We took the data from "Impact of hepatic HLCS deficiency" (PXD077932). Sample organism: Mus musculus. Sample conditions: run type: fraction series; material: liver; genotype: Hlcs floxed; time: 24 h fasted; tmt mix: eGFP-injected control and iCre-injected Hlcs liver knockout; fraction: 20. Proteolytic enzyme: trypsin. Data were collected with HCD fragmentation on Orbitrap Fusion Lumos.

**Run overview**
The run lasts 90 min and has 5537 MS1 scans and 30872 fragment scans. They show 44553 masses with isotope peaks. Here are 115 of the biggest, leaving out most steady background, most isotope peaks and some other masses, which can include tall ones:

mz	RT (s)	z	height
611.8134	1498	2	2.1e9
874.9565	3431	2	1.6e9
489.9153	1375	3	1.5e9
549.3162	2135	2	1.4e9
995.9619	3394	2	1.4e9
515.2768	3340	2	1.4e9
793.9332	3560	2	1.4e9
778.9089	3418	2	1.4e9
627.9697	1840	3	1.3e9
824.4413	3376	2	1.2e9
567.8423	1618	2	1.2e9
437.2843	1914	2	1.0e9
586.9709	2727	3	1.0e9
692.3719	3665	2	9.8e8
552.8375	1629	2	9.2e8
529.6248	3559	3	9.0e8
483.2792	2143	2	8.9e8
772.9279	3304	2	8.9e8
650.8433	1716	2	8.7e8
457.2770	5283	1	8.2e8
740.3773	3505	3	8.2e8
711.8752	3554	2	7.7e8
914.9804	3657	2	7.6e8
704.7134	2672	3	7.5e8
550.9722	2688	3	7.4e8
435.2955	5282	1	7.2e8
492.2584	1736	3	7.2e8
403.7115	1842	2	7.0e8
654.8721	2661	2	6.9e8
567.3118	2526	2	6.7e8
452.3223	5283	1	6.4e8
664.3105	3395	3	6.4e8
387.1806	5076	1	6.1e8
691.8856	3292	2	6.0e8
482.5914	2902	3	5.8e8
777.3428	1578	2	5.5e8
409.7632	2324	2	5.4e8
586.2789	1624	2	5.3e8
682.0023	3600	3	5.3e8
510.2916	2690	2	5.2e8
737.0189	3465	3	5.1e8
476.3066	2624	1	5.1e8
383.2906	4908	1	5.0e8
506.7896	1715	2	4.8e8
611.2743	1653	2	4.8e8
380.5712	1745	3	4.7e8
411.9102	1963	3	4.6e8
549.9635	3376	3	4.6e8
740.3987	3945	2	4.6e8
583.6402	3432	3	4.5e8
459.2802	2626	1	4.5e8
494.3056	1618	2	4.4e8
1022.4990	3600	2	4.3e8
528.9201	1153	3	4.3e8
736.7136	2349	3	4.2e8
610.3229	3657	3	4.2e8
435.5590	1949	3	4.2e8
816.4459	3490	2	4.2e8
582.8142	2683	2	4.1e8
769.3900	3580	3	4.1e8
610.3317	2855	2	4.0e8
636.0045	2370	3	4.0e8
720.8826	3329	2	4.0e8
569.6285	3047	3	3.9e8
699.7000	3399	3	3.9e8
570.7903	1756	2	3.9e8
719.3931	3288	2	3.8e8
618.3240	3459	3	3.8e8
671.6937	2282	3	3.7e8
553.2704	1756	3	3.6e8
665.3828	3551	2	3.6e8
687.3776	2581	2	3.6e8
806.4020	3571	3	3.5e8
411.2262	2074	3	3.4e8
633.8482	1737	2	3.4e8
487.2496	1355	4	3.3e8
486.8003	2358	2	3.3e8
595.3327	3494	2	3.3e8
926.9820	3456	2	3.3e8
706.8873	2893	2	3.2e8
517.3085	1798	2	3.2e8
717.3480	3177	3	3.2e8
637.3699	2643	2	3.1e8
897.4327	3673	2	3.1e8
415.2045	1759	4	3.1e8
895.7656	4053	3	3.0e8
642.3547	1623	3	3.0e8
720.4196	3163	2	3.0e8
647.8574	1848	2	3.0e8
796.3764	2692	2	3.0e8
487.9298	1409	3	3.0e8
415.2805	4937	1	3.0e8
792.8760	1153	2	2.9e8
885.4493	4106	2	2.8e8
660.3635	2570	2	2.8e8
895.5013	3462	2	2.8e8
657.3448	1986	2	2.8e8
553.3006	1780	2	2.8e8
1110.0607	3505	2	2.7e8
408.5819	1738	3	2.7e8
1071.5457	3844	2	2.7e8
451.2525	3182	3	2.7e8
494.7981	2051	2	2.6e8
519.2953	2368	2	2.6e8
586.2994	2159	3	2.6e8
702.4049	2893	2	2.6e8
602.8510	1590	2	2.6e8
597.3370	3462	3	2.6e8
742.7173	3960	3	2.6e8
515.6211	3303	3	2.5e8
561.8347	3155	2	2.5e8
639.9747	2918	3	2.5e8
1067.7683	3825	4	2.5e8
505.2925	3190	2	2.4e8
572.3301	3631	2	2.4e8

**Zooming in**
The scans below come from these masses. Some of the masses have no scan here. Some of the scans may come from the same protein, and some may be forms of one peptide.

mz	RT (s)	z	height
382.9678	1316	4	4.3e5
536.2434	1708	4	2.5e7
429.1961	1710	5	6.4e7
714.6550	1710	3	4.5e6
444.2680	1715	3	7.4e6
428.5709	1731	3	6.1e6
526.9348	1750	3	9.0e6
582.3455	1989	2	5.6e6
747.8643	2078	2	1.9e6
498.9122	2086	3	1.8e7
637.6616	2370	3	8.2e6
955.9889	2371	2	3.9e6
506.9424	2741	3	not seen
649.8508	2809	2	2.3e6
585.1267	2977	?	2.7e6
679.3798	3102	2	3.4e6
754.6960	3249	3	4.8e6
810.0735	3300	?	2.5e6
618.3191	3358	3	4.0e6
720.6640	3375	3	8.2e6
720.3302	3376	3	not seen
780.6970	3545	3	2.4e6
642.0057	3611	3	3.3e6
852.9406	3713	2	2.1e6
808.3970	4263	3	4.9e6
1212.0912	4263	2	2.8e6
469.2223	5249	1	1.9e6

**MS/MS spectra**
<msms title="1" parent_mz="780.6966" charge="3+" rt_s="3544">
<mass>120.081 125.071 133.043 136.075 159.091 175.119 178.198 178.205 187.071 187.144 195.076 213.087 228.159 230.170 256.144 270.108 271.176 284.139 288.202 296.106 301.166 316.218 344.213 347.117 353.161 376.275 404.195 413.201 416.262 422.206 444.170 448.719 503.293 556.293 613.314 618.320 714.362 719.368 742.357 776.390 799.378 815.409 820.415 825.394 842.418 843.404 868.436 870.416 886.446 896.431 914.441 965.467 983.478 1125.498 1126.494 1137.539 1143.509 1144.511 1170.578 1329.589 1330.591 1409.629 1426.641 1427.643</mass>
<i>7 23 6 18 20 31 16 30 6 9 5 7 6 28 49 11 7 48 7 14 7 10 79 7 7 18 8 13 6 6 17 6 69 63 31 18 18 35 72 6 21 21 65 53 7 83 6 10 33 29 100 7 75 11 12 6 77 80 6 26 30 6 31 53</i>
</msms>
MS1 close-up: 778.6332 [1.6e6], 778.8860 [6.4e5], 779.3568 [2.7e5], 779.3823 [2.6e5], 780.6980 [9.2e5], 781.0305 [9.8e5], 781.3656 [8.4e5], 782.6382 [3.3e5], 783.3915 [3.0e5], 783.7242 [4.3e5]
Ion assignments: 133.043 imm. C(cam), 136.075 imm. Y, 159.091 imm. W, 175.119 y1, 187.071 GE internal, 213.087 PD internal, 230.170 tag ion, 256.144 PW-CO internal, 270.108 PDG internal, 271.176 y2-NH3, 284.139 PW internal, 288.202 y2, 316.218 a1, 344.213 b1, 347.117 WC(+57.02) internal, 416.262 y3, 444.170 PWC(+57.02) internal, 503.293 y4, 556.293 b3, 613.314 b4, 618.320 y5, 714.362 a5, 719.368 y6, 742.357 b5, 815.409 a6, 820.415 y7, 825.394 b6-H2O, 843.404 b6, 886.446 a7, 896.431 b7-H2O, 914.441 b7, 965.467 y8-H2O, 983.478 y8, 1125.498 y9-H2O, 1126.494 y9-H2O 13C, 1143.509 y9, 1144.511 y9 13C, 1329.589 y10, 1330.591 y10 13C, 1426.641 y11, 1427.643 y11 13C
Match: (+229.16)-NPDGETAPWC(+57.02)YTTDSQLR (secure)
Protein: Plasminogen (Plg, P20918)

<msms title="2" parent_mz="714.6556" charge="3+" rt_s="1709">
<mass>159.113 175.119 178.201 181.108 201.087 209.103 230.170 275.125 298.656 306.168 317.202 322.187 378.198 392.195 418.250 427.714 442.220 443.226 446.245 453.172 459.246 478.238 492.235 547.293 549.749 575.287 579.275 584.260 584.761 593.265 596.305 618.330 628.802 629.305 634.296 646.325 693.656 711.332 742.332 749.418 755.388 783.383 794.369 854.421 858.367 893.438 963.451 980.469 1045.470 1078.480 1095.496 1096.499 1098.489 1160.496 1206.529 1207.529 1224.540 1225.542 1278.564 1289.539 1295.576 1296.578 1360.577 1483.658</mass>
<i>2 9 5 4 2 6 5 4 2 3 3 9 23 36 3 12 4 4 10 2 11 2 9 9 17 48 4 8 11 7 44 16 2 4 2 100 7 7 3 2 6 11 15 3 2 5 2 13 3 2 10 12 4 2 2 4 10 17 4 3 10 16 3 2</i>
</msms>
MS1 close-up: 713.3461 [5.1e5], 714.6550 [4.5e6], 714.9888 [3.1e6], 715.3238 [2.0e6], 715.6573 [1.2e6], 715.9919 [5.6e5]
Ion assignments: 175.119 y1, 181.108 AH-CO internal, 201.087 EA internal, 209.103 AH internal, 230.170 tag ion, 275.125 HH internal, 298.656 y4(2+), 317.202 b1, 322.187 y2, 392.195 b5(2+), 418.250 a2, 427.714 b6(2+), 442.220 y3-NH3, 446.245 b2, 453.172 HAED internal, 459.246 y3, 492.235 b7(2+), 547.293 a3, 549.749 b8(2+), 575.287 b3, 579.275 y4-NH3, 584.260 b9-H2O(2+), 593.265 b9(2+), 596.305 y4, 618.330 a4, 646.325 b4, 711.332 y5, 755.388 a5, 783.383 b5, 794.369 y6-CH4SO, 854.421 b6, 858.367 y6, 893.438 y7-CH4SO, 980.469 y8-CH4SO, 1095.496 y9-CH4SO, 1096.499 y9-CH4SO 13C, 1098.489 b8, 1224.540 y10-CH4SO, 1295.576 y11-CH4SO
Match: (+229.16)-SEEAHAEDSVM(+15.99)DHHFR (secure)
Protein: SERPINE1 mRNA-binding protein 1 (Serbp1, Q9CY58)

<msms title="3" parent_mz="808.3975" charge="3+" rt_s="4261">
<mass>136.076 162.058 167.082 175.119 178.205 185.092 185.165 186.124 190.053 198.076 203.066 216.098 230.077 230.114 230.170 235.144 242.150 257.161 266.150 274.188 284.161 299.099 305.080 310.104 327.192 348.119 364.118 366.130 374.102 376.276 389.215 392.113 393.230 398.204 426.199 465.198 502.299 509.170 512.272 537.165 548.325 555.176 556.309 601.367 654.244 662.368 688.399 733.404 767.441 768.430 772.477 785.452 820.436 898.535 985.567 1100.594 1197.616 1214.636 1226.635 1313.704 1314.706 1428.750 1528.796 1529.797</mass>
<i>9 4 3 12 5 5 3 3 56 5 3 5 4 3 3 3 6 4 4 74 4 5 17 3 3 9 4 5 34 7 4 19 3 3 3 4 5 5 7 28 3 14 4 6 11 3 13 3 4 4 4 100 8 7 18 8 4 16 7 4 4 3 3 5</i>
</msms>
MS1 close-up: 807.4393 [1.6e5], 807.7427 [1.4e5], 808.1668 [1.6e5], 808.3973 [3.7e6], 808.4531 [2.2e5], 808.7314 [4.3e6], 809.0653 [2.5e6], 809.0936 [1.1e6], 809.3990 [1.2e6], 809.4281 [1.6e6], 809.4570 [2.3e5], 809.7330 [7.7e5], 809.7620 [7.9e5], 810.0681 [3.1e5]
Ion assignments: 136.076 imm. Y, 162.058 a1, 167.082 PS-H2O internal, 175.119 y1, 185.092 PS internal, 190.053 b1, 203.066 DS internal, 216.098 TN internal, 230.077 ND internal, 230.114 QT internal, 242.150 IQ internal, 257.161 y2-NH3, 266.150 PSV-H2O internal, 274.188 y2, 284.161 PSV internal, 305.080 b2, 348.119 DSY-H2O internal, 364.118 a3, 366.130 DSY internal, 374.102 b3-H2O, 389.215 y3, 392.113 b3, 393.230 y7(2+), 465.198 DSYV internal, 502.299 y4, 512.272 PSVLD internal, 537.165 b4-H2O, 555.176 b4, 601.367 y5, 654.244 b5, 688.399 y6, 767.441 y7-H2O, 768.430 y7-NH3, 785.452 y7, 898.535 y8, 985.567 y9, 1100.594 y10, 1197.616 y11-NH3, 1214.636 y11, 1313.704 y12, 1314.706 y12 13C, 1528.796 y14, 1529.797 y14 13C
Match: (+42.01)-M(+15.99)DSYVIQTNVNDSLPSVLDVR (secure)
Protein: Tyrosine aminotransferase (Tat, Q8QZR1)

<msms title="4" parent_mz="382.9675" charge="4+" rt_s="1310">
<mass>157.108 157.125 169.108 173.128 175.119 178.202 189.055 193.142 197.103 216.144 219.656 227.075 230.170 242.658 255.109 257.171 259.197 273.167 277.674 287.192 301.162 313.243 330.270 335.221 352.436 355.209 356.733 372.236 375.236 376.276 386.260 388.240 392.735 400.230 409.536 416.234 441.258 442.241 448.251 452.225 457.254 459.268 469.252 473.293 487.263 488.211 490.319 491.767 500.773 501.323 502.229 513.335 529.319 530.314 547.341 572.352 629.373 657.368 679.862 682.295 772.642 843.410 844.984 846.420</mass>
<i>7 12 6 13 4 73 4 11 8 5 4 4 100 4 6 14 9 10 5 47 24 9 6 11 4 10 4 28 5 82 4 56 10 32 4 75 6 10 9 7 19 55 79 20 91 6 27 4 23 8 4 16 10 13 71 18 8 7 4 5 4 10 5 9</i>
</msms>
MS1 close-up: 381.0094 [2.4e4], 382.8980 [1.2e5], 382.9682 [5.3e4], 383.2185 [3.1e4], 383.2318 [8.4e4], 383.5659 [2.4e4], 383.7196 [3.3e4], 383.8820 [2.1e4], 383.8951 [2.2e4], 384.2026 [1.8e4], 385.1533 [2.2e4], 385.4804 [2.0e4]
Ion assignments: 230.170 tag ion, 257.171 y2(2+), 259.197 a1, 287.192 b1, 335.221 y3(2+), 376.276 y1, 388.240 a2, 392.735 y4(2+), 416.234 b2, 448.251 y5-H2O(2+), 457.254 y5(2+), 488.211 SEDR internal, 491.767 y6-H2O(2+), 500.773 y6(2+), 501.323 a3, 513.335 y2, 529.319 b3
Match: (+229.16)-GELSEDRHK(+229.16) (secure)
Protein: Regulator of nonsense transcripts 2 (Upf2, A2AT37)

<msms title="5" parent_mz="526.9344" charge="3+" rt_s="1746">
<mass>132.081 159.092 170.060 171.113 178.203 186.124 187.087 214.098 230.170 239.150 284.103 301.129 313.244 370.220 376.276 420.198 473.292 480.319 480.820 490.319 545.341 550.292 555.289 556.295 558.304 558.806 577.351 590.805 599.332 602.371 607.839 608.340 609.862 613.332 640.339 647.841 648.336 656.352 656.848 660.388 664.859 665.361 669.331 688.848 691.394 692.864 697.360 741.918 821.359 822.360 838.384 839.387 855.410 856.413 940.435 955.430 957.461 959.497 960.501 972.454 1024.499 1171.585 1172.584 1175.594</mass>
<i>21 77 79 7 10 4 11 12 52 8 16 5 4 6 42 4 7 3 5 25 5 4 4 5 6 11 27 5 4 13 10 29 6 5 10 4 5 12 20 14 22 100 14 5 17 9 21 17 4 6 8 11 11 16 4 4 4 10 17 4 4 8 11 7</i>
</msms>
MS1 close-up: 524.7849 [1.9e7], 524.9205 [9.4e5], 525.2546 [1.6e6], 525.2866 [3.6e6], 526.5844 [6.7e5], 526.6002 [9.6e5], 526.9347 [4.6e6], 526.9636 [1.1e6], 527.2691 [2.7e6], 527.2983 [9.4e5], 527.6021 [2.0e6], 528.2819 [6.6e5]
Ion assignments: 159.092 imm. W, 230.170 tag ion, 284.103 b2-NH3, 301.129 b2, 370.220 NVR internal, 376.276 y1, 473.292 y2-NH3, 490.319 y2, 556.295 b4, 577.351 y3, 660.388 y4-CH4SO, 838.384 b7-NH3, 855.410 b7, 959.497 y7-CH4SO
Match: WNVRPSDM(+15.99)SNK(+229.16) (secure)
Protein: Tyrosine aminotransferase (Tat, Q8QZR1)

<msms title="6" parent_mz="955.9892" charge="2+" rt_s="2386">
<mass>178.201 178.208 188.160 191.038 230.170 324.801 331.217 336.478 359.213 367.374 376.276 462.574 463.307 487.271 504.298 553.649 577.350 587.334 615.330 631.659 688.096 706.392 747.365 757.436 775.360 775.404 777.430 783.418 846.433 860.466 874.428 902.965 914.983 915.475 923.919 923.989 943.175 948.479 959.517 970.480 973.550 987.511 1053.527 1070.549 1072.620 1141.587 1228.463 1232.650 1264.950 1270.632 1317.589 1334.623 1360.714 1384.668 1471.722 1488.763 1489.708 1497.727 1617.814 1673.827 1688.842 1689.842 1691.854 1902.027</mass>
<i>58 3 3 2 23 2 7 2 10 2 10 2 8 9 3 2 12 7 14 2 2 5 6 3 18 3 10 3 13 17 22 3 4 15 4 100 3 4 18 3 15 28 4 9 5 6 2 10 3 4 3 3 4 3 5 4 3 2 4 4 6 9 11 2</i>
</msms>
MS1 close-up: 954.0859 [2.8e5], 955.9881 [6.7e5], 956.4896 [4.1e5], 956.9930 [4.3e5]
Ion assignments: 230.170 tag ion, 331.217 a1, 359.213 b1, 376.276 y1, 463.307 y2, 487.271 b2, 577.350 y3, 587.334 a3, 615.330 b3, 706.392 y4, 747.365 a4, 775.360 b4, 777.430 y5, 846.433 a5, 860.466 y6-CH4SO, 874.428 b5, 923.989 parent-CH4SO(2+), 959.517 a6, 970.480 b6-NH3, 973.550 y7-CH4SO, 987.511 b6, 1070.549 b7-CH4SO, 1072.620 y8-CH4SO, 1141.587 b8-CH4SO, 1232.650 y9-CH4SO, 1270.632 b9-CH4SO, 1317.589 b9-NH3, 1334.623 b9, 1360.714 y10-CH4SO, 1384.668 b10-CH4SO, 1488.763 y11-CH4SO
Match: (+229.16)-EQQC(+57.02)VIM(+15.99)AENSK(+229.16) (secure)
Protein: Plasminogen (Plg, P20918)

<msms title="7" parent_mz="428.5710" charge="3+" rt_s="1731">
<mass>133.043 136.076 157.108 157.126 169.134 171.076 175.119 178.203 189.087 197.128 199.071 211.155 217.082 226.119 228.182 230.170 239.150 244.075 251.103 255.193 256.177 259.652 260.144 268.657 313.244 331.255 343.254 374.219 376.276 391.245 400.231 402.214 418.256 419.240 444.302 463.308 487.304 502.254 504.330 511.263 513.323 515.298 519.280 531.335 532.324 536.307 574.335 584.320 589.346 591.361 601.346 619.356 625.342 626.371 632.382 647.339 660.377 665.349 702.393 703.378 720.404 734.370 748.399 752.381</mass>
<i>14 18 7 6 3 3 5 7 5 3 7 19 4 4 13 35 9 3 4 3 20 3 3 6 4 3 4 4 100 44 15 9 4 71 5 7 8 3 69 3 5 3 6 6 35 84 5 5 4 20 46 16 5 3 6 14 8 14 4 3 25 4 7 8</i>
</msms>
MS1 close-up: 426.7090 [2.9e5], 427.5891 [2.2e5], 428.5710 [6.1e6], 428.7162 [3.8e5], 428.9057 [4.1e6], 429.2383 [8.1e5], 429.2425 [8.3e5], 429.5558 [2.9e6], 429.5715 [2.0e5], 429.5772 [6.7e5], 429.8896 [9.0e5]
Ion assignments: 133.043 imm. C(cam), 136.076 imm. Y, 189.087 SE-CO internal, 199.071 SE-H2O internal, 217.082 SE internal, 228.182 a2, 230.170 tag ion, 239.150 b2-NH3, 256.177 b2, 260.144 y2-NH3(2+), 268.657 y2(2+), 376.276 y1, 391.245 a3, 402.214 b3-NH3, 419.240 b3, 504.330 a4, 515.298 b4-NH3, 519.280 y2-NH3, 532.324 b4, 536.307 y2, 591.361 a5, 601.346 b5-H2O, 619.356 b5, 647.339 y3-H2O, 665.349 y3, 720.404 a6, 734.370 y4-H2O, 748.399 b6, 752.381 y4
Match: RVYLSEC(+57.02)K(+229.16) (secure)
Protein: Plasminogen (Plg, P20918)

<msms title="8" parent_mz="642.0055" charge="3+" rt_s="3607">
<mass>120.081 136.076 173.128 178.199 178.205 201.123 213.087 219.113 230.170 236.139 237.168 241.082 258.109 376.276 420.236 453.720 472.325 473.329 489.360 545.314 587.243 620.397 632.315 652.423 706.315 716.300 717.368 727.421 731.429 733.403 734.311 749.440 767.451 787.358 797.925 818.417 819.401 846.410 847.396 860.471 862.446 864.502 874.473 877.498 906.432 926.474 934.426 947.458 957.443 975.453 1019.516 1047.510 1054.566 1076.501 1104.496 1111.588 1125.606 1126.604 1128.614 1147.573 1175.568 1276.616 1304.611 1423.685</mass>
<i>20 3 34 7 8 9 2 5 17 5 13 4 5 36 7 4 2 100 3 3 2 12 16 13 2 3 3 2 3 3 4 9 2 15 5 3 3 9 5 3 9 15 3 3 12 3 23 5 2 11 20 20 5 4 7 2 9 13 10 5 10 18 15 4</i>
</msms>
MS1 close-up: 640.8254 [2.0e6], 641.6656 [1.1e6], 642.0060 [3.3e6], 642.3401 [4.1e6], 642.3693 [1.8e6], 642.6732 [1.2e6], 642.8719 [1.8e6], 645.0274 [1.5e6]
Ion assignments: 120.081 imm. F, 173.128 a2, 201.123 b2, 230.170 tag ion, 237.168 y2(2+), 258.109 QE internal, 376.276 y1, 473.329 y2, 620.397 y3, 731.429 y4-H2O, 733.403 y10(2+), 749.440 y4, 787.358 b7, 797.925 y11(2+), 860.471 y5-NH3, 862.446 y12(2+), 877.498 y5, 906.432 a8, 934.426 b8, 1019.516 a9, 1047.510 b9, 1147.573 a10, 1175.568 b10, 1276.616 a11, 1304.611 b11
Match: SLEEGRDFIQEFPK(+229.16) (secure)
Protein: Cytosolic Fe-S cluster assembly factor NUBP2 (Nubp2, Q9R061)

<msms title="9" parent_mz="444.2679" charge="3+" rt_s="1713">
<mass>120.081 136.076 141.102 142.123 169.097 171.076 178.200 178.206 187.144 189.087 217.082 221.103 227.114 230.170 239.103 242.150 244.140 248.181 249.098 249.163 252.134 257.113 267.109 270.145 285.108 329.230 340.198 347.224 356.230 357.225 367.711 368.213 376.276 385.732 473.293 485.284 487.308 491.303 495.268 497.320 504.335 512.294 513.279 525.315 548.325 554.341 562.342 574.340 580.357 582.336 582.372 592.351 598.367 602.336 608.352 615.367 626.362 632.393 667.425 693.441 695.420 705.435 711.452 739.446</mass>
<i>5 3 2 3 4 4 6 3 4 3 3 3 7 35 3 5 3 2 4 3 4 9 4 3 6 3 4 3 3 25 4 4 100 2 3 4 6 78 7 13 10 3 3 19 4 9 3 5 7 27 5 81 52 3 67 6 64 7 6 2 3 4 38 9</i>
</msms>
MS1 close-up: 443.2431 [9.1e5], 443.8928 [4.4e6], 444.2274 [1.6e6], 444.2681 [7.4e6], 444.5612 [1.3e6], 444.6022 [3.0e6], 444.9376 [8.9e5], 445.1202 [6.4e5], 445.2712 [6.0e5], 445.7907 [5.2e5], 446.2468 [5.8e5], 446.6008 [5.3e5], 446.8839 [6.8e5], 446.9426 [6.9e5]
Ion assignments: 141.102 PA-CO internal, 169.097 PA internal, 189.087 TD-CO internal, 217.082 TD internal, 230.170 tag ion, 244.140 SR internal, 252.134 PAT-H2O internal, 270.145 PAT internal, 329.230 a3, 340.198 b3-NH3, 357.225 b3, 376.276 y1, 473.293 y2-H2O, 491.303 y2, 497.320 a5, 525.315 b5, 574.340 y3-H2O, 592.351 y3, 598.367 a6, 608.352 b6-H2O, 626.362 b6, 705.435 y4, 711.452 a7, 739.446 b7
Match: LSRPATITDK(+229.16) (secure)
Protein: Plasminogen (Plg, P20918)

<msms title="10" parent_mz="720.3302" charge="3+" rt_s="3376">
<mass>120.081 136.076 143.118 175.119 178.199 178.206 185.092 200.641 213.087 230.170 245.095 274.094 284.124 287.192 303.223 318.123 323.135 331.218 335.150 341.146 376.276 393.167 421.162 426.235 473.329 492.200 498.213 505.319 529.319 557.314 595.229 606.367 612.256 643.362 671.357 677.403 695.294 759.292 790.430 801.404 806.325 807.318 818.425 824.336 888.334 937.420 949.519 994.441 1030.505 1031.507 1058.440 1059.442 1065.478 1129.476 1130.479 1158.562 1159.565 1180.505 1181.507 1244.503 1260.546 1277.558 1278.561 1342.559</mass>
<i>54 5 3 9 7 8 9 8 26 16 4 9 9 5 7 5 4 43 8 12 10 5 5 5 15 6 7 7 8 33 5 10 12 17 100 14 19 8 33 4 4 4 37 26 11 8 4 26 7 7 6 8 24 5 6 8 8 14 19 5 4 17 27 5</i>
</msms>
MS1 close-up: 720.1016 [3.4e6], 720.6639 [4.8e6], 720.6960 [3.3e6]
Ion assignments: 120.081 imm. F, 136.076 imm. Y, 175.119 y1, 185.092 PD-CO internal, 213.087 PD internal, 230.170 tag ion, 284.124 PDA internal, 303.223 a1, 318.123 y2-NH3, 323.135 PEN-H2O internal, 331.218 b1, 335.150 y2, 341.146 PEN internal, 498.213 y3, 529.319 a3, 557.314 b3, 595.229 y4-NH3, 612.256 y4, 643.362 a4, 671.357 b4, 695.294 y5-CH4SO, 759.292 y5, 790.430 a5, 801.404 b5-NH3, 818.425 b5, 824.336 y6-CH4SO, 888.334 y6, 937.420 y7-CH4SO, 994.441 y8-CH4SO, 1030.505 b7, 1031.507 b7 13C, 1058.440 y8, 1059.442 y8 13C, 1065.478 y9-CH4SO, 1129.476 y9, 1130.479 y9 13C, 1158.562 b9, 1159.565 b9 13C, 1180.505 y10-CH4SO, 1181.507 y10-CH4SO 13C, 1244.503 y10, 1277.558 y11-CH4SO, 1278.561 y11-CH4SO 13C
Match: (+229.16)-TPENFPDAGLEM(+15.99)NYC(+57.02)R (secure)
Protein: Plasminogen (Plg, P20918)

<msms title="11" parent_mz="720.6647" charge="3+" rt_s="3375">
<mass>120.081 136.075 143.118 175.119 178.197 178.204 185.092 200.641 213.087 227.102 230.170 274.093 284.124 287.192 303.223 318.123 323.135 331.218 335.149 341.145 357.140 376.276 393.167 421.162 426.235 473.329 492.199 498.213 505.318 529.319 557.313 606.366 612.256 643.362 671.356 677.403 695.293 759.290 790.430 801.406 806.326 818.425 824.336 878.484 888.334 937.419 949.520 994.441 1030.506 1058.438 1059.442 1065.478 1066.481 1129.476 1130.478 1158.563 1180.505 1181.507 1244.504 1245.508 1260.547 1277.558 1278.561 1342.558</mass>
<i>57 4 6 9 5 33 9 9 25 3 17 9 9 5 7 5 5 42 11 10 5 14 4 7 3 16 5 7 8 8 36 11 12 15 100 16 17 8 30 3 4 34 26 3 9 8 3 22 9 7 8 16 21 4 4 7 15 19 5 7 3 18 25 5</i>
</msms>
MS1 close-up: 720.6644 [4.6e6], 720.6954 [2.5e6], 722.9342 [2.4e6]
Ion assignments: 120.081 imm. F, 136.075 imm. Y, 175.119 y1, 185.092 PD-CO internal, 213.087 PD internal, 227.102 PE internal, 230.170 tag ion, 284.124 PDA internal, 303.223 a1, 318.123 y2-NH3, 323.135 PEN-H2O internal, 331.218 b1, 335.149 y2, 341.145 PEN internal, 498.213 y3, 529.319 a3, 557.313 b3, 612.256 y4, 643.362 a4, 671.356 b4, 695.293 y5-CH4SO, 759.290 y5, 790.430 a5, 818.425 b5, 824.336 y6-CH4SO, 888.334 y6, 937.419 y7-CH4SO, 994.441 y8-CH4SO, 1030.506 b7, 1058.438 y8, 1059.442 y8 13C, 1065.478 y9-CH4SO, 1066.481 y9-CH4SO 13C, 1129.476 y9, 1130.478 y9 13C, 1158.563 b9, 1180.505 y10-CH4SO, 1181.507 y10-CH4SO 13C, 1244.504 y10, 1245.508 y10 13C, 1277.558 y11-CH4SO, 1278.561 y11-CH4SO 13C
Match: (+229.16)-TPENFPDAGLEM(+15.99)NYC(+57.02)R isolated at M+1 (secure)
Protein: Plasminogen (Plg, P20918)

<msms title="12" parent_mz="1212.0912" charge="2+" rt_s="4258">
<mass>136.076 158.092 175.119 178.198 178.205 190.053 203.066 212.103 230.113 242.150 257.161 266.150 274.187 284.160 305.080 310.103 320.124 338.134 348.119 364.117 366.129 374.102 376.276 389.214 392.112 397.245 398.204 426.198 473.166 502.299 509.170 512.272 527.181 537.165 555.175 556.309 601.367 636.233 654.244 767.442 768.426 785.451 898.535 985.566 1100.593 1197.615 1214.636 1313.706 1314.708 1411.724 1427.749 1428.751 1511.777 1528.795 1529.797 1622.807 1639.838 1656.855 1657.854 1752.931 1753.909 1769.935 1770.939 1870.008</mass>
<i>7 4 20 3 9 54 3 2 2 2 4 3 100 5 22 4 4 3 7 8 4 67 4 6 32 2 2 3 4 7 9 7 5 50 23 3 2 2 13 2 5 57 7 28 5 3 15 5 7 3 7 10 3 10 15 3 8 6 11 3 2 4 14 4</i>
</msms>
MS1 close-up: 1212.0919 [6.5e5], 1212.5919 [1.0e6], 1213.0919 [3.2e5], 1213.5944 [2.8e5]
Same neutral mass as scan 3, at another charge and at about the same time. Shared peaks include that scan's y5, y7, y8, y9, y10, y11, y12 and y14.
Ion assignments: 136.076 imm. Y, 158.092 y1-NH3, 175.119 y1, 190.053 b1, 203.066 DS internal, 212.103 QT-H2O internal, 230.113 QT internal, 242.150 IQ internal, 257.161 y2-NH3, 266.150 PSV-H2O internal, 274.187 y2, 284.160 PSV internal, 305.080 b2, 348.119 DSY-H2O internal, 364.117 a3, 366.129 DSY internal, 374.102 b3-H2O, 389.214 y3, 392.112 b3, 397.245 LPSV internal, 502.299 y4, 512.272 PSVLD internal, 527.181 a4, 537.165 b4-H2O, 555.175 b4, 601.367 y5, 636.233 b5-H2O, 654.244 b5, 767.442 y7-H2O, 768.426 y7-NH3, 785.451 y7, 898.535 y8, 985.566 y9, 1100.593 y10, 1197.615 y11-NH3, 1214.636 y11, 1313.706 y12, 1314.708 y12 13C, 1427.749 y13, 1428.751 y13 13C, 1511.777 y14-NH3, 1528.795 y14, 1529.797 y14 13C, 1639.838 y15-NH3, 1656.855 y15, 1657.854 y15 13C, 1769.935 y16
Match: (+42.01)-M(+15.99)DSYVIQTNVNDSLPSVLDVR (secure)
Protein: Tyrosine aminotransferase (Tat, Q8QZR1)

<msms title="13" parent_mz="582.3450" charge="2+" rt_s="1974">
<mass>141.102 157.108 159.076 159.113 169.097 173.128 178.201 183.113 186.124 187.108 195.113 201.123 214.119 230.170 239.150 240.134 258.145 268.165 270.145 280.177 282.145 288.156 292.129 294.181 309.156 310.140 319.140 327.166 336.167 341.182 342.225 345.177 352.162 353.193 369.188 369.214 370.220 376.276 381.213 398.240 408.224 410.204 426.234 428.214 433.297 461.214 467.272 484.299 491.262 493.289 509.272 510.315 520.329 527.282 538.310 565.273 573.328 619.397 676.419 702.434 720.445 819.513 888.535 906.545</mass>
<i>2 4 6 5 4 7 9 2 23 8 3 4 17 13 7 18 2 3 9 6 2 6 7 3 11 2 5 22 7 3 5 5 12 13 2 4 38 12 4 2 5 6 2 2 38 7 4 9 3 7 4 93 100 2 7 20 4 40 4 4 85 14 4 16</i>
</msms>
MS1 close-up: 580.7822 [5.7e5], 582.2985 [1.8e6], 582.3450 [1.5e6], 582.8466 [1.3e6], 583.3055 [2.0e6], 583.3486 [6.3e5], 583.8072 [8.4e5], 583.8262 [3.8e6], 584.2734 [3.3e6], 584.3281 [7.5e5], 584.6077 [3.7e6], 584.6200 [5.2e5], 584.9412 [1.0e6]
Ion assignments: 159.076 b2, 159.113 VS-CO internal, 169.097 VS-H2O internal, 173.128 TV-CO internal, 183.113 TV-H2O internal, 187.108 VS internal, 201.123 TV internal, 230.170 tag ion, 240.134 b3-H2O, 258.145 b3, 270.145 TVS-H2O internal, 288.156 TVS internal, 327.166 b4-H2O, 345.177 b4, 376.276 y1, 426.234 b5-H2O, 433.297 y2, 520.329 y3, 527.282 b6-H2O, 619.397 y4, 702.434 y5-H2O, 720.445 y5, 819.513 y6, 888.535 y7-H2O, 906.545 y7
Match: GTVSVTVSGK(+229.16) (secure)
Protein: Plasminogen (Plg, P20918)

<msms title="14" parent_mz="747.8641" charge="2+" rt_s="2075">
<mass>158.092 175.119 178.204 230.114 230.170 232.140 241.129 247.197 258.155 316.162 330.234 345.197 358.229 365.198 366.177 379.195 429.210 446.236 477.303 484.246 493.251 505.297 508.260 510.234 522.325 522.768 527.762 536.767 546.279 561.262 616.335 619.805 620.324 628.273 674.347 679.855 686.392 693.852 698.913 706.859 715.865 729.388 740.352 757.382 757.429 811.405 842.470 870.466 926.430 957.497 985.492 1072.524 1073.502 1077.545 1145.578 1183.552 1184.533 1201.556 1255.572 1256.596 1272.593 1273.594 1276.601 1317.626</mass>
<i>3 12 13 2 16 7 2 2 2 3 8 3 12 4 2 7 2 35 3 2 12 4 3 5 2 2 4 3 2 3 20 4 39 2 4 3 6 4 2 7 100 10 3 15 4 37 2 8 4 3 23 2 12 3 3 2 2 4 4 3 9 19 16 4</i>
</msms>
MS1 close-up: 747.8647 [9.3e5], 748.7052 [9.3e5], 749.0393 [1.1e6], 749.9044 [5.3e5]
Ion assignments: 158.092 y1-NH3, 175.119 y1, 230.170 tag ion, 258.155 y2-CH4SO, 330.234 a1, 358.229 b1, 366.177 DHL internal, 446.236 y4-CH4SO, 477.303 a2, 484.246 b6-H2O(2+), 493.251 b6(2+), 505.297 b2, 510.234 y4, 527.762 b7-H2O(2+), 536.767 b7(2+), 561.262 y5-CH4SO, 620.324 b3, 674.347 y6-CH4SO, 715.865 parent-CH4SO(2+), 729.388 a4, 740.352 b4-NH3, 757.382 b4, 811.405 y7-CH4SO, 842.470 a5, 870.466 b5, 926.430 y8-CH4SO, 957.497 a6, 985.492 b6, 1072.524 b7, 1073.502 y9-CH4SO
Match: (+229.16)-QFDHLDSTM(+15.99)R (secure)
Protein: Formimidoyltransferase-cyclodeaminase (Ftcd, Q91XD4)

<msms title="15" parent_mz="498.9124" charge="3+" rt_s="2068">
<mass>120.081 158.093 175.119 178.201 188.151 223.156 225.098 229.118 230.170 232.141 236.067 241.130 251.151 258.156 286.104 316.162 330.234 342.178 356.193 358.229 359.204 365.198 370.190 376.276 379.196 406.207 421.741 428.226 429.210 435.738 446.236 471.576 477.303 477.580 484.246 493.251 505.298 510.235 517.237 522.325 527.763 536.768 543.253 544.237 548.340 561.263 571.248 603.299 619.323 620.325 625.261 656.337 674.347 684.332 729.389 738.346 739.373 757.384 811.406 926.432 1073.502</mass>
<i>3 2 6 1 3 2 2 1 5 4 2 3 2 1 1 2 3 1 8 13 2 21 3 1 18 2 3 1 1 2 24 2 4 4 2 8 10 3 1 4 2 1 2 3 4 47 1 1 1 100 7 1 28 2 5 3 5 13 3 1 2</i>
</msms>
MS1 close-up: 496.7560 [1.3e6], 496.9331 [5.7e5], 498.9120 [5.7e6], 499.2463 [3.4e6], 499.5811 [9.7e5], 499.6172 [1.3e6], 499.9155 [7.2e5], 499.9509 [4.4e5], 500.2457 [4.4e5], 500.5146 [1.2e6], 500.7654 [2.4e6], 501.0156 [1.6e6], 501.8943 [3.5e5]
The same neutral mass as scan 14, in a different charge state and at about the same time. Shared peaks include scan 14's b1, b2, b3, b4, b6(2+), b7(2+), y1 and y4.
Ion assignments: 120.081 imm. F, 158.093 y1-NH3, 175.119 y1, 223.156 HL-CO internal, 229.118 LD internal, 230.170 tag ion, 251.151 HL internal, 258.156 y2-CH4SO, 330.234 a1, 358.229 b1, 359.204 y3-CH4SO, 370.190 b4-H2O(2+), 379.196 b4(2+), 435.738 b5(2+), 446.236 y4-CH4SO, 477.303 a2, 477.580 parent-CH4SO(3+), 484.246 b6-H2O(2+), 493.251 b6(2+), 505.298 b2, 510.235 y4, 527.763 b7-H2O(2+), 536.768 b7(2+), 561.263 y5-CH4SO, 603.299 b3-NH3, 620.325 b3, 625.261 y5, 674.347 y6-CH4SO, 729.389 a4, 738.346 y6, 739.373 b4-H2O, 757.384 b4, 811.406 y7-CH4SO, 926.432 y8-CH4SO, 1073.502 y9-CH4SO
Match: (+229.16)-QFDHLDSTM(+15.99)R (secure)
Protein: Formimidoyltransferase-cyclodeaminase (Ftcd, Q91XD4)

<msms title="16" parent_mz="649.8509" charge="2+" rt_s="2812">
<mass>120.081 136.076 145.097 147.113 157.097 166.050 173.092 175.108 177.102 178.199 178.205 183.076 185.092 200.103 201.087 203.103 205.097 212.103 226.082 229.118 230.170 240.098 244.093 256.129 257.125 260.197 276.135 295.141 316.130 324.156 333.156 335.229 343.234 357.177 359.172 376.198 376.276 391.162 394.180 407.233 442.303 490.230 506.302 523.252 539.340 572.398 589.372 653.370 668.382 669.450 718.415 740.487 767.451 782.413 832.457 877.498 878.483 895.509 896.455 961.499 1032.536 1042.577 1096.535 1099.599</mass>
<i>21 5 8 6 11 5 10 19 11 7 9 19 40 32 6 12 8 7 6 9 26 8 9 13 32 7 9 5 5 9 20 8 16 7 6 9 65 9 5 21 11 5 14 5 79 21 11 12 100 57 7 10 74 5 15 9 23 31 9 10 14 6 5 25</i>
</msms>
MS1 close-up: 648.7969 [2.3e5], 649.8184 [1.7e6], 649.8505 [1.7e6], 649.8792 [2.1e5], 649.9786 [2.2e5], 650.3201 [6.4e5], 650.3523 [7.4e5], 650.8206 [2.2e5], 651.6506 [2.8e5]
Ion assignments: 120.081 imm. F, 136.076 imm. Y, 177.102 GF-CO internal, 183.076 b2-NH3, 200.103 b2, 205.097 GF internal, 229.118 VE internal, 230.170 tag ion, 240.098 b3-NH3, 257.125 b3, 276.135 FQ internal, 333.156 QGF internal, 357.177 QVE internal, 376.276 y1, 539.340 y2, 668.382 y3, 767.451 y4, 877.498 y5-H2O, 878.483 y5-NH3, 895.509 y5, 1042.577 y6, 1099.599 y7
Match: AQGFQVEYK(+229.16) (secure)
Protein: Double-stranded RNA-binding protein Staufen homolog 1 (Stau1, Q9Z108)

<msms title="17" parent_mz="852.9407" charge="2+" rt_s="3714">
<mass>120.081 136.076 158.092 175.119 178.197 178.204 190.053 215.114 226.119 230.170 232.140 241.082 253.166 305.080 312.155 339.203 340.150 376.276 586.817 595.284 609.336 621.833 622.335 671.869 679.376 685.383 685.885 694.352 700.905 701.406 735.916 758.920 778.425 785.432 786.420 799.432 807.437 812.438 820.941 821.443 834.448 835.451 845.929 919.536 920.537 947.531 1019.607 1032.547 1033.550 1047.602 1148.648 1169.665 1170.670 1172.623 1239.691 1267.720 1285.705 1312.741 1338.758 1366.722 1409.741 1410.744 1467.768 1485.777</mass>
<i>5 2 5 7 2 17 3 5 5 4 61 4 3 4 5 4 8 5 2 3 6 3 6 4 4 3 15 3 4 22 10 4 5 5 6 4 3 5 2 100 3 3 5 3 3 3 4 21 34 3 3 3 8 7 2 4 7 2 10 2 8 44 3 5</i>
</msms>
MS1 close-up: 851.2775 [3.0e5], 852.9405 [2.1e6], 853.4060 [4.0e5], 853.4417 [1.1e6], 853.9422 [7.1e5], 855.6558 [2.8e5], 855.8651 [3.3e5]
Ion assignments: 120.081 imm. F, 158.092 y1-NH3, 175.119 y1, 190.053 b1, 215.114 y2-NH3, 232.140 y2, 241.082 b2-CH4SO, 305.080 b2, 339.203 PQI internal, 340.150 b3-CH4SO, 595.284 y5, 609.336 b5-CH4SO, 694.352 y6, 700.905 y12(2+), 807.437 y7, 820.941 parent-CH4SO(2+), 834.448 b7-CH4SO, 947.531 b8-CH4SO, 1032.547 y9, 1409.741 b12-CH4SO
Match: (+42.01)-M(+15.99)DVLRPQIVTFDGR (secure)
Protein: Activating signal cointegrator 1 complex subunit 1 (Ascc1, Q9D8Z1)

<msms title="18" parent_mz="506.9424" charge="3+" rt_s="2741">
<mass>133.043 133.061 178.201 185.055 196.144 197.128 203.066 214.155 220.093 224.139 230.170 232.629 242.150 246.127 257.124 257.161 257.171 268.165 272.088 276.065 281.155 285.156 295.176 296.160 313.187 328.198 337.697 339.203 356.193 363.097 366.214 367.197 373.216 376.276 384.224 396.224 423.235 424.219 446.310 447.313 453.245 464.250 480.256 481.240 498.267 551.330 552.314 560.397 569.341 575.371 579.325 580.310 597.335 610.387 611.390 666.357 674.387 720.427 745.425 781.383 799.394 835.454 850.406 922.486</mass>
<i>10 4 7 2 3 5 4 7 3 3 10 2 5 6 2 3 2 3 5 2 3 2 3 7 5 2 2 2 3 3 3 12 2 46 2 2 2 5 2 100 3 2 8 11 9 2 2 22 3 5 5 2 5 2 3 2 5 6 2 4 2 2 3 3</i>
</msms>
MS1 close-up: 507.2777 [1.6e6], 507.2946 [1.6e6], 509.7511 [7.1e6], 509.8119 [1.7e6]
Ion assignments: 133.043 imm. C(cam), 185.055 SD-H2O internal, 203.066 SD internal, 214.155 a2, 224.139 b2-H2O, 230.170 tag ion, 242.150 b2, 257.124 AAGG internal, 276.065 DC(+57.02) internal, 285.156 AGGV internal, 295.176 b3-H2O, 296.160 b3-NH3, 313.187 b3, 363.097 SDC(+57.02) internal, 366.214 b4-H2O, 367.197 b4-NH3, 376.276 y1, 384.224 b4, 423.235 b5-H2O, 424.219 b5-NH3, 447.313 y2, 480.256 b6-H2O, 481.240 b6-NH3, 498.267 b6, 560.397 y3, 569.341 a7, 579.325 b7-H2O, 580.310 b7-NH3, 597.335 b7, 666.357 b8-H2O, 720.427 y4, 781.383 b9-H2O, 799.394 b9, 835.454 y5, 922.486 y6
Match: QLAAGGVSDC(+57.02)LAK(+229.16) (secure)
Protein: Plasminogen (Plg, P20918)

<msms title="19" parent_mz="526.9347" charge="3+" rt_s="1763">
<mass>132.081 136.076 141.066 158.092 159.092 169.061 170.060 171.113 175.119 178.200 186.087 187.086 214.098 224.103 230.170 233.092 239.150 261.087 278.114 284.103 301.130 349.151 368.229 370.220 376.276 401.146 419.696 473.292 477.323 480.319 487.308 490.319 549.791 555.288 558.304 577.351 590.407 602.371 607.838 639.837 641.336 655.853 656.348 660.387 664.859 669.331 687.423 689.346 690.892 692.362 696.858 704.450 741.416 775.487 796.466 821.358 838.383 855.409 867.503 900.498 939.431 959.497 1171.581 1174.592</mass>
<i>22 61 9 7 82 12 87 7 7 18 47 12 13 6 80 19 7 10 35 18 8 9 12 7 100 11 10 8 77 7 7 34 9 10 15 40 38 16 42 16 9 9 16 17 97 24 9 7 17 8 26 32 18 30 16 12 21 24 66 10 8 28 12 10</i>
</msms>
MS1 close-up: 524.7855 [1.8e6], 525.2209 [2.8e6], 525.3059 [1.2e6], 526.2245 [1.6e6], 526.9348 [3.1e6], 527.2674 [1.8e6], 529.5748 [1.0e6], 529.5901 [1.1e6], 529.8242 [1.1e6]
The same precursor as scan 5 and at about the same time. Shared peaks include scan 5's b2, b7, y1, y2 and y3.
Ion assignments: 159.092 imm. W, 230.170 tag ion, 284.103 b2-NH3, 301.130 b2, 370.220 NVR internal, 376.276 y1, 419.696 b7-NH3(2+), 473.292 y2-NH3, 490.319 y2, 577.351 y3, 607.838 y9-CH4SO(2+), 639.837 y9(2+), 660.387 y4-CH4SO, 664.859 y10-CH4SO(2+), 696.858 y10(2+), 838.383 b7-NH3, 855.409 b7, 959.497 y7-CH4SO
Match: WNVRPSDM(+15.99)SNK(+229.16) (secure)
Protein: Tyrosine aminotransferase (Tat, Q8QZR1)

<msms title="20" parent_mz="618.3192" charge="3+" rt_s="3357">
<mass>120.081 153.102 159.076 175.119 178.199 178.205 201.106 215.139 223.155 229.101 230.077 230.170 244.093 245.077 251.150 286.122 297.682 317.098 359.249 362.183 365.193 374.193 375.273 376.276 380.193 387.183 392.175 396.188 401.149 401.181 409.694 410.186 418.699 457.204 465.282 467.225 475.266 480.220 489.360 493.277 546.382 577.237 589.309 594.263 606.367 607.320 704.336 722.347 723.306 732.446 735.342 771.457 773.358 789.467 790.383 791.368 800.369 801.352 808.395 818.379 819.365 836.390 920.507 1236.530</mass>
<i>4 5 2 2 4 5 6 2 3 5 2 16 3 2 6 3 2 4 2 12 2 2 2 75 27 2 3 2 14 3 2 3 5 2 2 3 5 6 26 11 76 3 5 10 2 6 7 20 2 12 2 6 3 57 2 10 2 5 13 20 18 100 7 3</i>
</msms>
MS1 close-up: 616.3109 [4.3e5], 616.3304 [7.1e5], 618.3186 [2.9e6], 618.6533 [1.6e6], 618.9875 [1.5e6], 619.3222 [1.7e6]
Ion assignments: 201.106 PM-CO internal, 215.139 a2, 223.155 LH-CO internal, 229.101 PM internal, 230.077 ND internal, 230.170 tag ion, 244.093 GDA internal, 251.150 LH internal, 286.122 PMG internal, 359.249 y1-NH3, 362.183 b3-H2O, 365.193 HLN internal, 376.276 y1, 380.193 b3, 401.149 PMGD internal, 409.694 b7-H2O(2+), 410.186 b7-NH3(2+), 418.699 b7(2+), 457.204 LNDN internal, 465.282 a4, 467.225 b8(2+), 475.266 b4-H2O, 480.220 HLND internal, 489.360 y2, 493.277 b4, 546.382 y3, 589.309 b5-H2O, 607.320 b5, 704.336 b6-H2O, 722.347 b6, 732.446 y5, 771.457 y6-H2O, 789.467 y6, 808.395 a7, 818.379 b7-H2O, 819.365 b7-NH3, 836.390 b7, 920.507 y7, 1236.530 b11
Match: ELHLNDNPMGDAGLK(+229.16) (secure)
Protein: Ribonuclease inhibitor (Rnh1, Q91VI7)

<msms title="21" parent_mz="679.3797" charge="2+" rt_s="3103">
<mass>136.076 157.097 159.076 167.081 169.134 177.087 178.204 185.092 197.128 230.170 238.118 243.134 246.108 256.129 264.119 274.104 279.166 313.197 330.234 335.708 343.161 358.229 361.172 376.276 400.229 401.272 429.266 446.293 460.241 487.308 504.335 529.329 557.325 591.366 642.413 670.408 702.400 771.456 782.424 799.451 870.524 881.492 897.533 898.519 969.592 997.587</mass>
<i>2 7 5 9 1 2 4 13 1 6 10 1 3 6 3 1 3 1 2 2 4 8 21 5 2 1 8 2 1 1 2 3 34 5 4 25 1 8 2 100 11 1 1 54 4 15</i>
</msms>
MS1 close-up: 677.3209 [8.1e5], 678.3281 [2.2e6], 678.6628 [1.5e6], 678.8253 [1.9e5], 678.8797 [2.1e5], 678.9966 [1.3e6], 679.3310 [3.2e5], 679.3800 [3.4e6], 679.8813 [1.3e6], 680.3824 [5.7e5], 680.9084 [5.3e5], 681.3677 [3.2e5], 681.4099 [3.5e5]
Ion assignments: 157.097 PS-CO internal, 159.076 y2-H2O, 167.081 PS-H2O internal, 169.134 VP-CO internal, 177.087 y2, 185.092 PS internal, 197.128 VP internal, 230.170 tag ion, 238.118 PSA-H2O internal, 243.134 IE internal, 246.108 y3-H2O, 256.129 PSA internal, 264.119 y3, 330.234 a1, 343.161 y4-H2O, 358.229 b1, 361.172 y4, 401.272 a2, 429.266 b2, 460.241 y5, 529.329 a3, 557.325 b3, 642.413 a4, 670.408 b4, 771.456 a5, 782.424 b5-NH3, 799.451 b5, 870.524 a6, 881.492 b6-NH3, 898.519 b6, 969.592 a7, 997.587 b7
Match: (+229.16)-QAQIEVVPSAS (secure)
Protein: Large ribosomal subunit protein uL11 (Rpl12, P35979)

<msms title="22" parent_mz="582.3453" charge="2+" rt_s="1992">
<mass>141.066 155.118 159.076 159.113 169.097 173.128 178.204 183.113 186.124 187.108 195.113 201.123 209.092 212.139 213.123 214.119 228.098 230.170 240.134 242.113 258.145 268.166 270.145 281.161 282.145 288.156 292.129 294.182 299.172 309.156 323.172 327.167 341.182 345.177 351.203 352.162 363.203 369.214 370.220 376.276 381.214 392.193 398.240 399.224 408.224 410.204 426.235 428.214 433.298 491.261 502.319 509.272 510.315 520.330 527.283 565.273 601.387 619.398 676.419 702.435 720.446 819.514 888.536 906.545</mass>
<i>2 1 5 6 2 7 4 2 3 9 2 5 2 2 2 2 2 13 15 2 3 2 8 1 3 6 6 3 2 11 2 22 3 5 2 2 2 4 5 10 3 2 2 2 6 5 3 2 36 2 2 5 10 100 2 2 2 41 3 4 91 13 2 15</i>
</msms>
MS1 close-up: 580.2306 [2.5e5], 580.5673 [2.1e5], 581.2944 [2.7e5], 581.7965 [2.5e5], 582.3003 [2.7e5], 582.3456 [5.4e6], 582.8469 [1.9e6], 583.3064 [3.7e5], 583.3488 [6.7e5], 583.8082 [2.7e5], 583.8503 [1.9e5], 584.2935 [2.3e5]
The same precursor as scan 13 and at about the same time. The peaks in common include scan 13's b4, y1, y2, y3, y4, y5, y6 and y7.
Ion assignments: 141.066 b2-H2O, 159.076 b2, 159.113 VS-CO internal, 169.097 VS-H2O internal, 173.128 TV-CO internal, 183.113 TV-H2O internal, 187.108 VS internal, 201.123 TV internal, 230.170 tag ion, 240.134 b3-H2O, 258.145 b3, 270.145 TVS-H2O internal, 288.156 TVS internal, 327.167 b4-H2O, 345.177 b4, 376.276 y1, 426.235 b5-H2O, 433.298 y2, 502.319 y3-H2O, 520.330 y3, 527.283 b6-H2O, 601.387 y4-H2O, 619.398 y4, 702.435 y5-H2O, 720.446 y5, 819.514 y6, 888.536 y7-H2O, 906.545 y7
Match: GTVSVTVSGK(+229.16) (secure)
Protein: Plasminogen (Plg, P20918)

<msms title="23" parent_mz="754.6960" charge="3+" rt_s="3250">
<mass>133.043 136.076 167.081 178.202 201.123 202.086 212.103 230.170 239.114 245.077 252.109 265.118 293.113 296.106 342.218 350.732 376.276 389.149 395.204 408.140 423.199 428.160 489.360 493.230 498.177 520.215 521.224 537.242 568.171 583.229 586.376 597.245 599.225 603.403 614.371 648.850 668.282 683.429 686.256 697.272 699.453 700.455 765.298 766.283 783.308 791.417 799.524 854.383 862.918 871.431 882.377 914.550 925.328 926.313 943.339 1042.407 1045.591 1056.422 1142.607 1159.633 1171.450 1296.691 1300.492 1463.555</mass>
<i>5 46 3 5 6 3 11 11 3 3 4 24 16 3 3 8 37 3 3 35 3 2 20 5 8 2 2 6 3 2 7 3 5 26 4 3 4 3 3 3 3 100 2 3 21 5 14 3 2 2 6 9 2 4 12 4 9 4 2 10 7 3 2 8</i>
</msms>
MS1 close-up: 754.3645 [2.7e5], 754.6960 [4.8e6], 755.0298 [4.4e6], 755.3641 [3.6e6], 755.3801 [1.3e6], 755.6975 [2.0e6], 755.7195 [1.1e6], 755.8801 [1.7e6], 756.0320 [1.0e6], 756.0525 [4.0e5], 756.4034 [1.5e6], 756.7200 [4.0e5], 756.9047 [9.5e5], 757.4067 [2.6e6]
Ion assignments: 133.043 imm. C(cam), 136.076 imm. Y, 212.103 PN internal, 230.170 tag ion, 239.114 TH internal, 245.077 ED internal, 252.109 HN internal, 265.118 a2, 293.113 b2, 342.218 y4-NH3(2+), 350.732 y4(2+), 376.276 y1, 389.149 DIC(+57.02) internal, 408.140 b3, 423.199 PSTH internal, 489.360 y2, 493.230 a4, 498.177 HNMD internal, 521.224 b4, 537.242 PSTHN internal, 586.376 y3-NH3, 603.403 y3, 648.850 y9(2+), 668.282 PSTHNM internal, 683.429 y4-NH3, 700.455 y4, 791.417 y12(2+), 799.524 y5, 862.918 y13-NH3(2+), 871.431 y13(2+), 914.550 y6, 1045.591 y7, 1142.607 y8-NH3, 1159.633 y8, 1296.691 y9, 1463.555 b12
Match: YEDIC(+57.02)PSTHNMDVPNIK(+229.16) (secure)
Protein: Eukaryotic translation initiation factor 5A-1 (Eif5a, P63242) (or a close relative)

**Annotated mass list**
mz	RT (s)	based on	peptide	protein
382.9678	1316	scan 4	(+229.16)-GELSEDRHK(+229.16)	Upf2
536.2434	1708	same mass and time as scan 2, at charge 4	(+229.16)-SEEAHAEDSVM(+15.99)DHHFR	Serbp1
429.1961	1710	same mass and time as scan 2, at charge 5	(+229.16)-SEEAHAEDSVM(+15.99)DHHFR	Serbp1
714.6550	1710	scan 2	(+229.16)-SEEAHAEDSVM(+15.99)DHHFR	Serbp1
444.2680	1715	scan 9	LSRPATITDK(+229.16)	Plg
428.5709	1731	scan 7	RVYLSEC(+57.02)K(+229.16)	Plg
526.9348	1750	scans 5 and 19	WNVRPSDM(+15.99)SNK(+229.16)	Tat
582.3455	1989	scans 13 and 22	GTVSVTVSGK(+229.16)	Plg
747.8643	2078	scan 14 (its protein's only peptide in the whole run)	(+229.16)-QFDHLDSTM(+15.99)R	Ftcd (rests on one peptide)
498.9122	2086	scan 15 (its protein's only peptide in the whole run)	(+229.16)-QFDHLDSTM(+15.99)R	Ftcd (rests on one peptide)
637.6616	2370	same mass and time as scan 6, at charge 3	(+229.16)-EQQC(+57.02)VIM(+15.99)AENSK(+229.16)	Plg
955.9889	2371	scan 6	(+229.16)-EQQC(+57.02)VIM(+15.99)AENSK(+229.16)	Plg
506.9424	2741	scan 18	QLAAGGVSDC(+57.02)LAK(+229.16)	Plg
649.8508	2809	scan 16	AQGFQVEYK(+229.16)	Stau1
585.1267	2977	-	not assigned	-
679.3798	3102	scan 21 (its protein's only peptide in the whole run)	(+229.16)-QAQIEVVPSAS	Rpl12 (rests on one peptide)
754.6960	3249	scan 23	YEDIC(+57.02)PSTHNMDVPNIK(+229.16)	Eif5a (or a close relative)
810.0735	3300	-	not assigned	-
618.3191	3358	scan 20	ELHLNDNPMGDAGLK(+229.16)	Rnh1
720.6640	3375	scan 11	(+229.16)-TPENFPDAGLEM(+15.99)NYC(+57.02)R isolated at M+1	Plg
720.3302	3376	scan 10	(+229.16)-TPENFPDAGLEM(+15.99)NYC(+57.02)R	Plg
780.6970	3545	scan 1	(+229.16)-NPDGETAPWC(+57.02)YTTDSQLR	Plg
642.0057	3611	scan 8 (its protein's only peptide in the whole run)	SLEEGRDFIQEFPK(+229.16)	Nubp2 (rests on one peptide)
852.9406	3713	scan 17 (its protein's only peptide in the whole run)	(+42.01)-M(+15.99)DVLRPQIVTFDGR	Ascc1 (rests on one peptide)
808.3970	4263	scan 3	(+42.01)-M(+15.99)DSYVIQTNVNDSLPSVLDVR	Tat
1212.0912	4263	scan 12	(+42.01)-M(+15.99)DSYVIQTNVNDSLPSVLDVR	Tat
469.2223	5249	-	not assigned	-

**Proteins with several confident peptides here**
- Scans 1, 6, 7, 9, 10, 11, 13, 18 and 22: 7 peptides of Plasminogen (Plg, P20918). These scans cover residues 40-52, 70-81, 97-104, 285-294, 326-343, 412-427 and 673-682 of its 812 residues.
- Scans 3, 5, 12 and 19: 2 peptides of Tyrosine aminotransferase (Tat, Q8QZR1). These scans cover residues 1-21 and 41-51 of its 454 residues.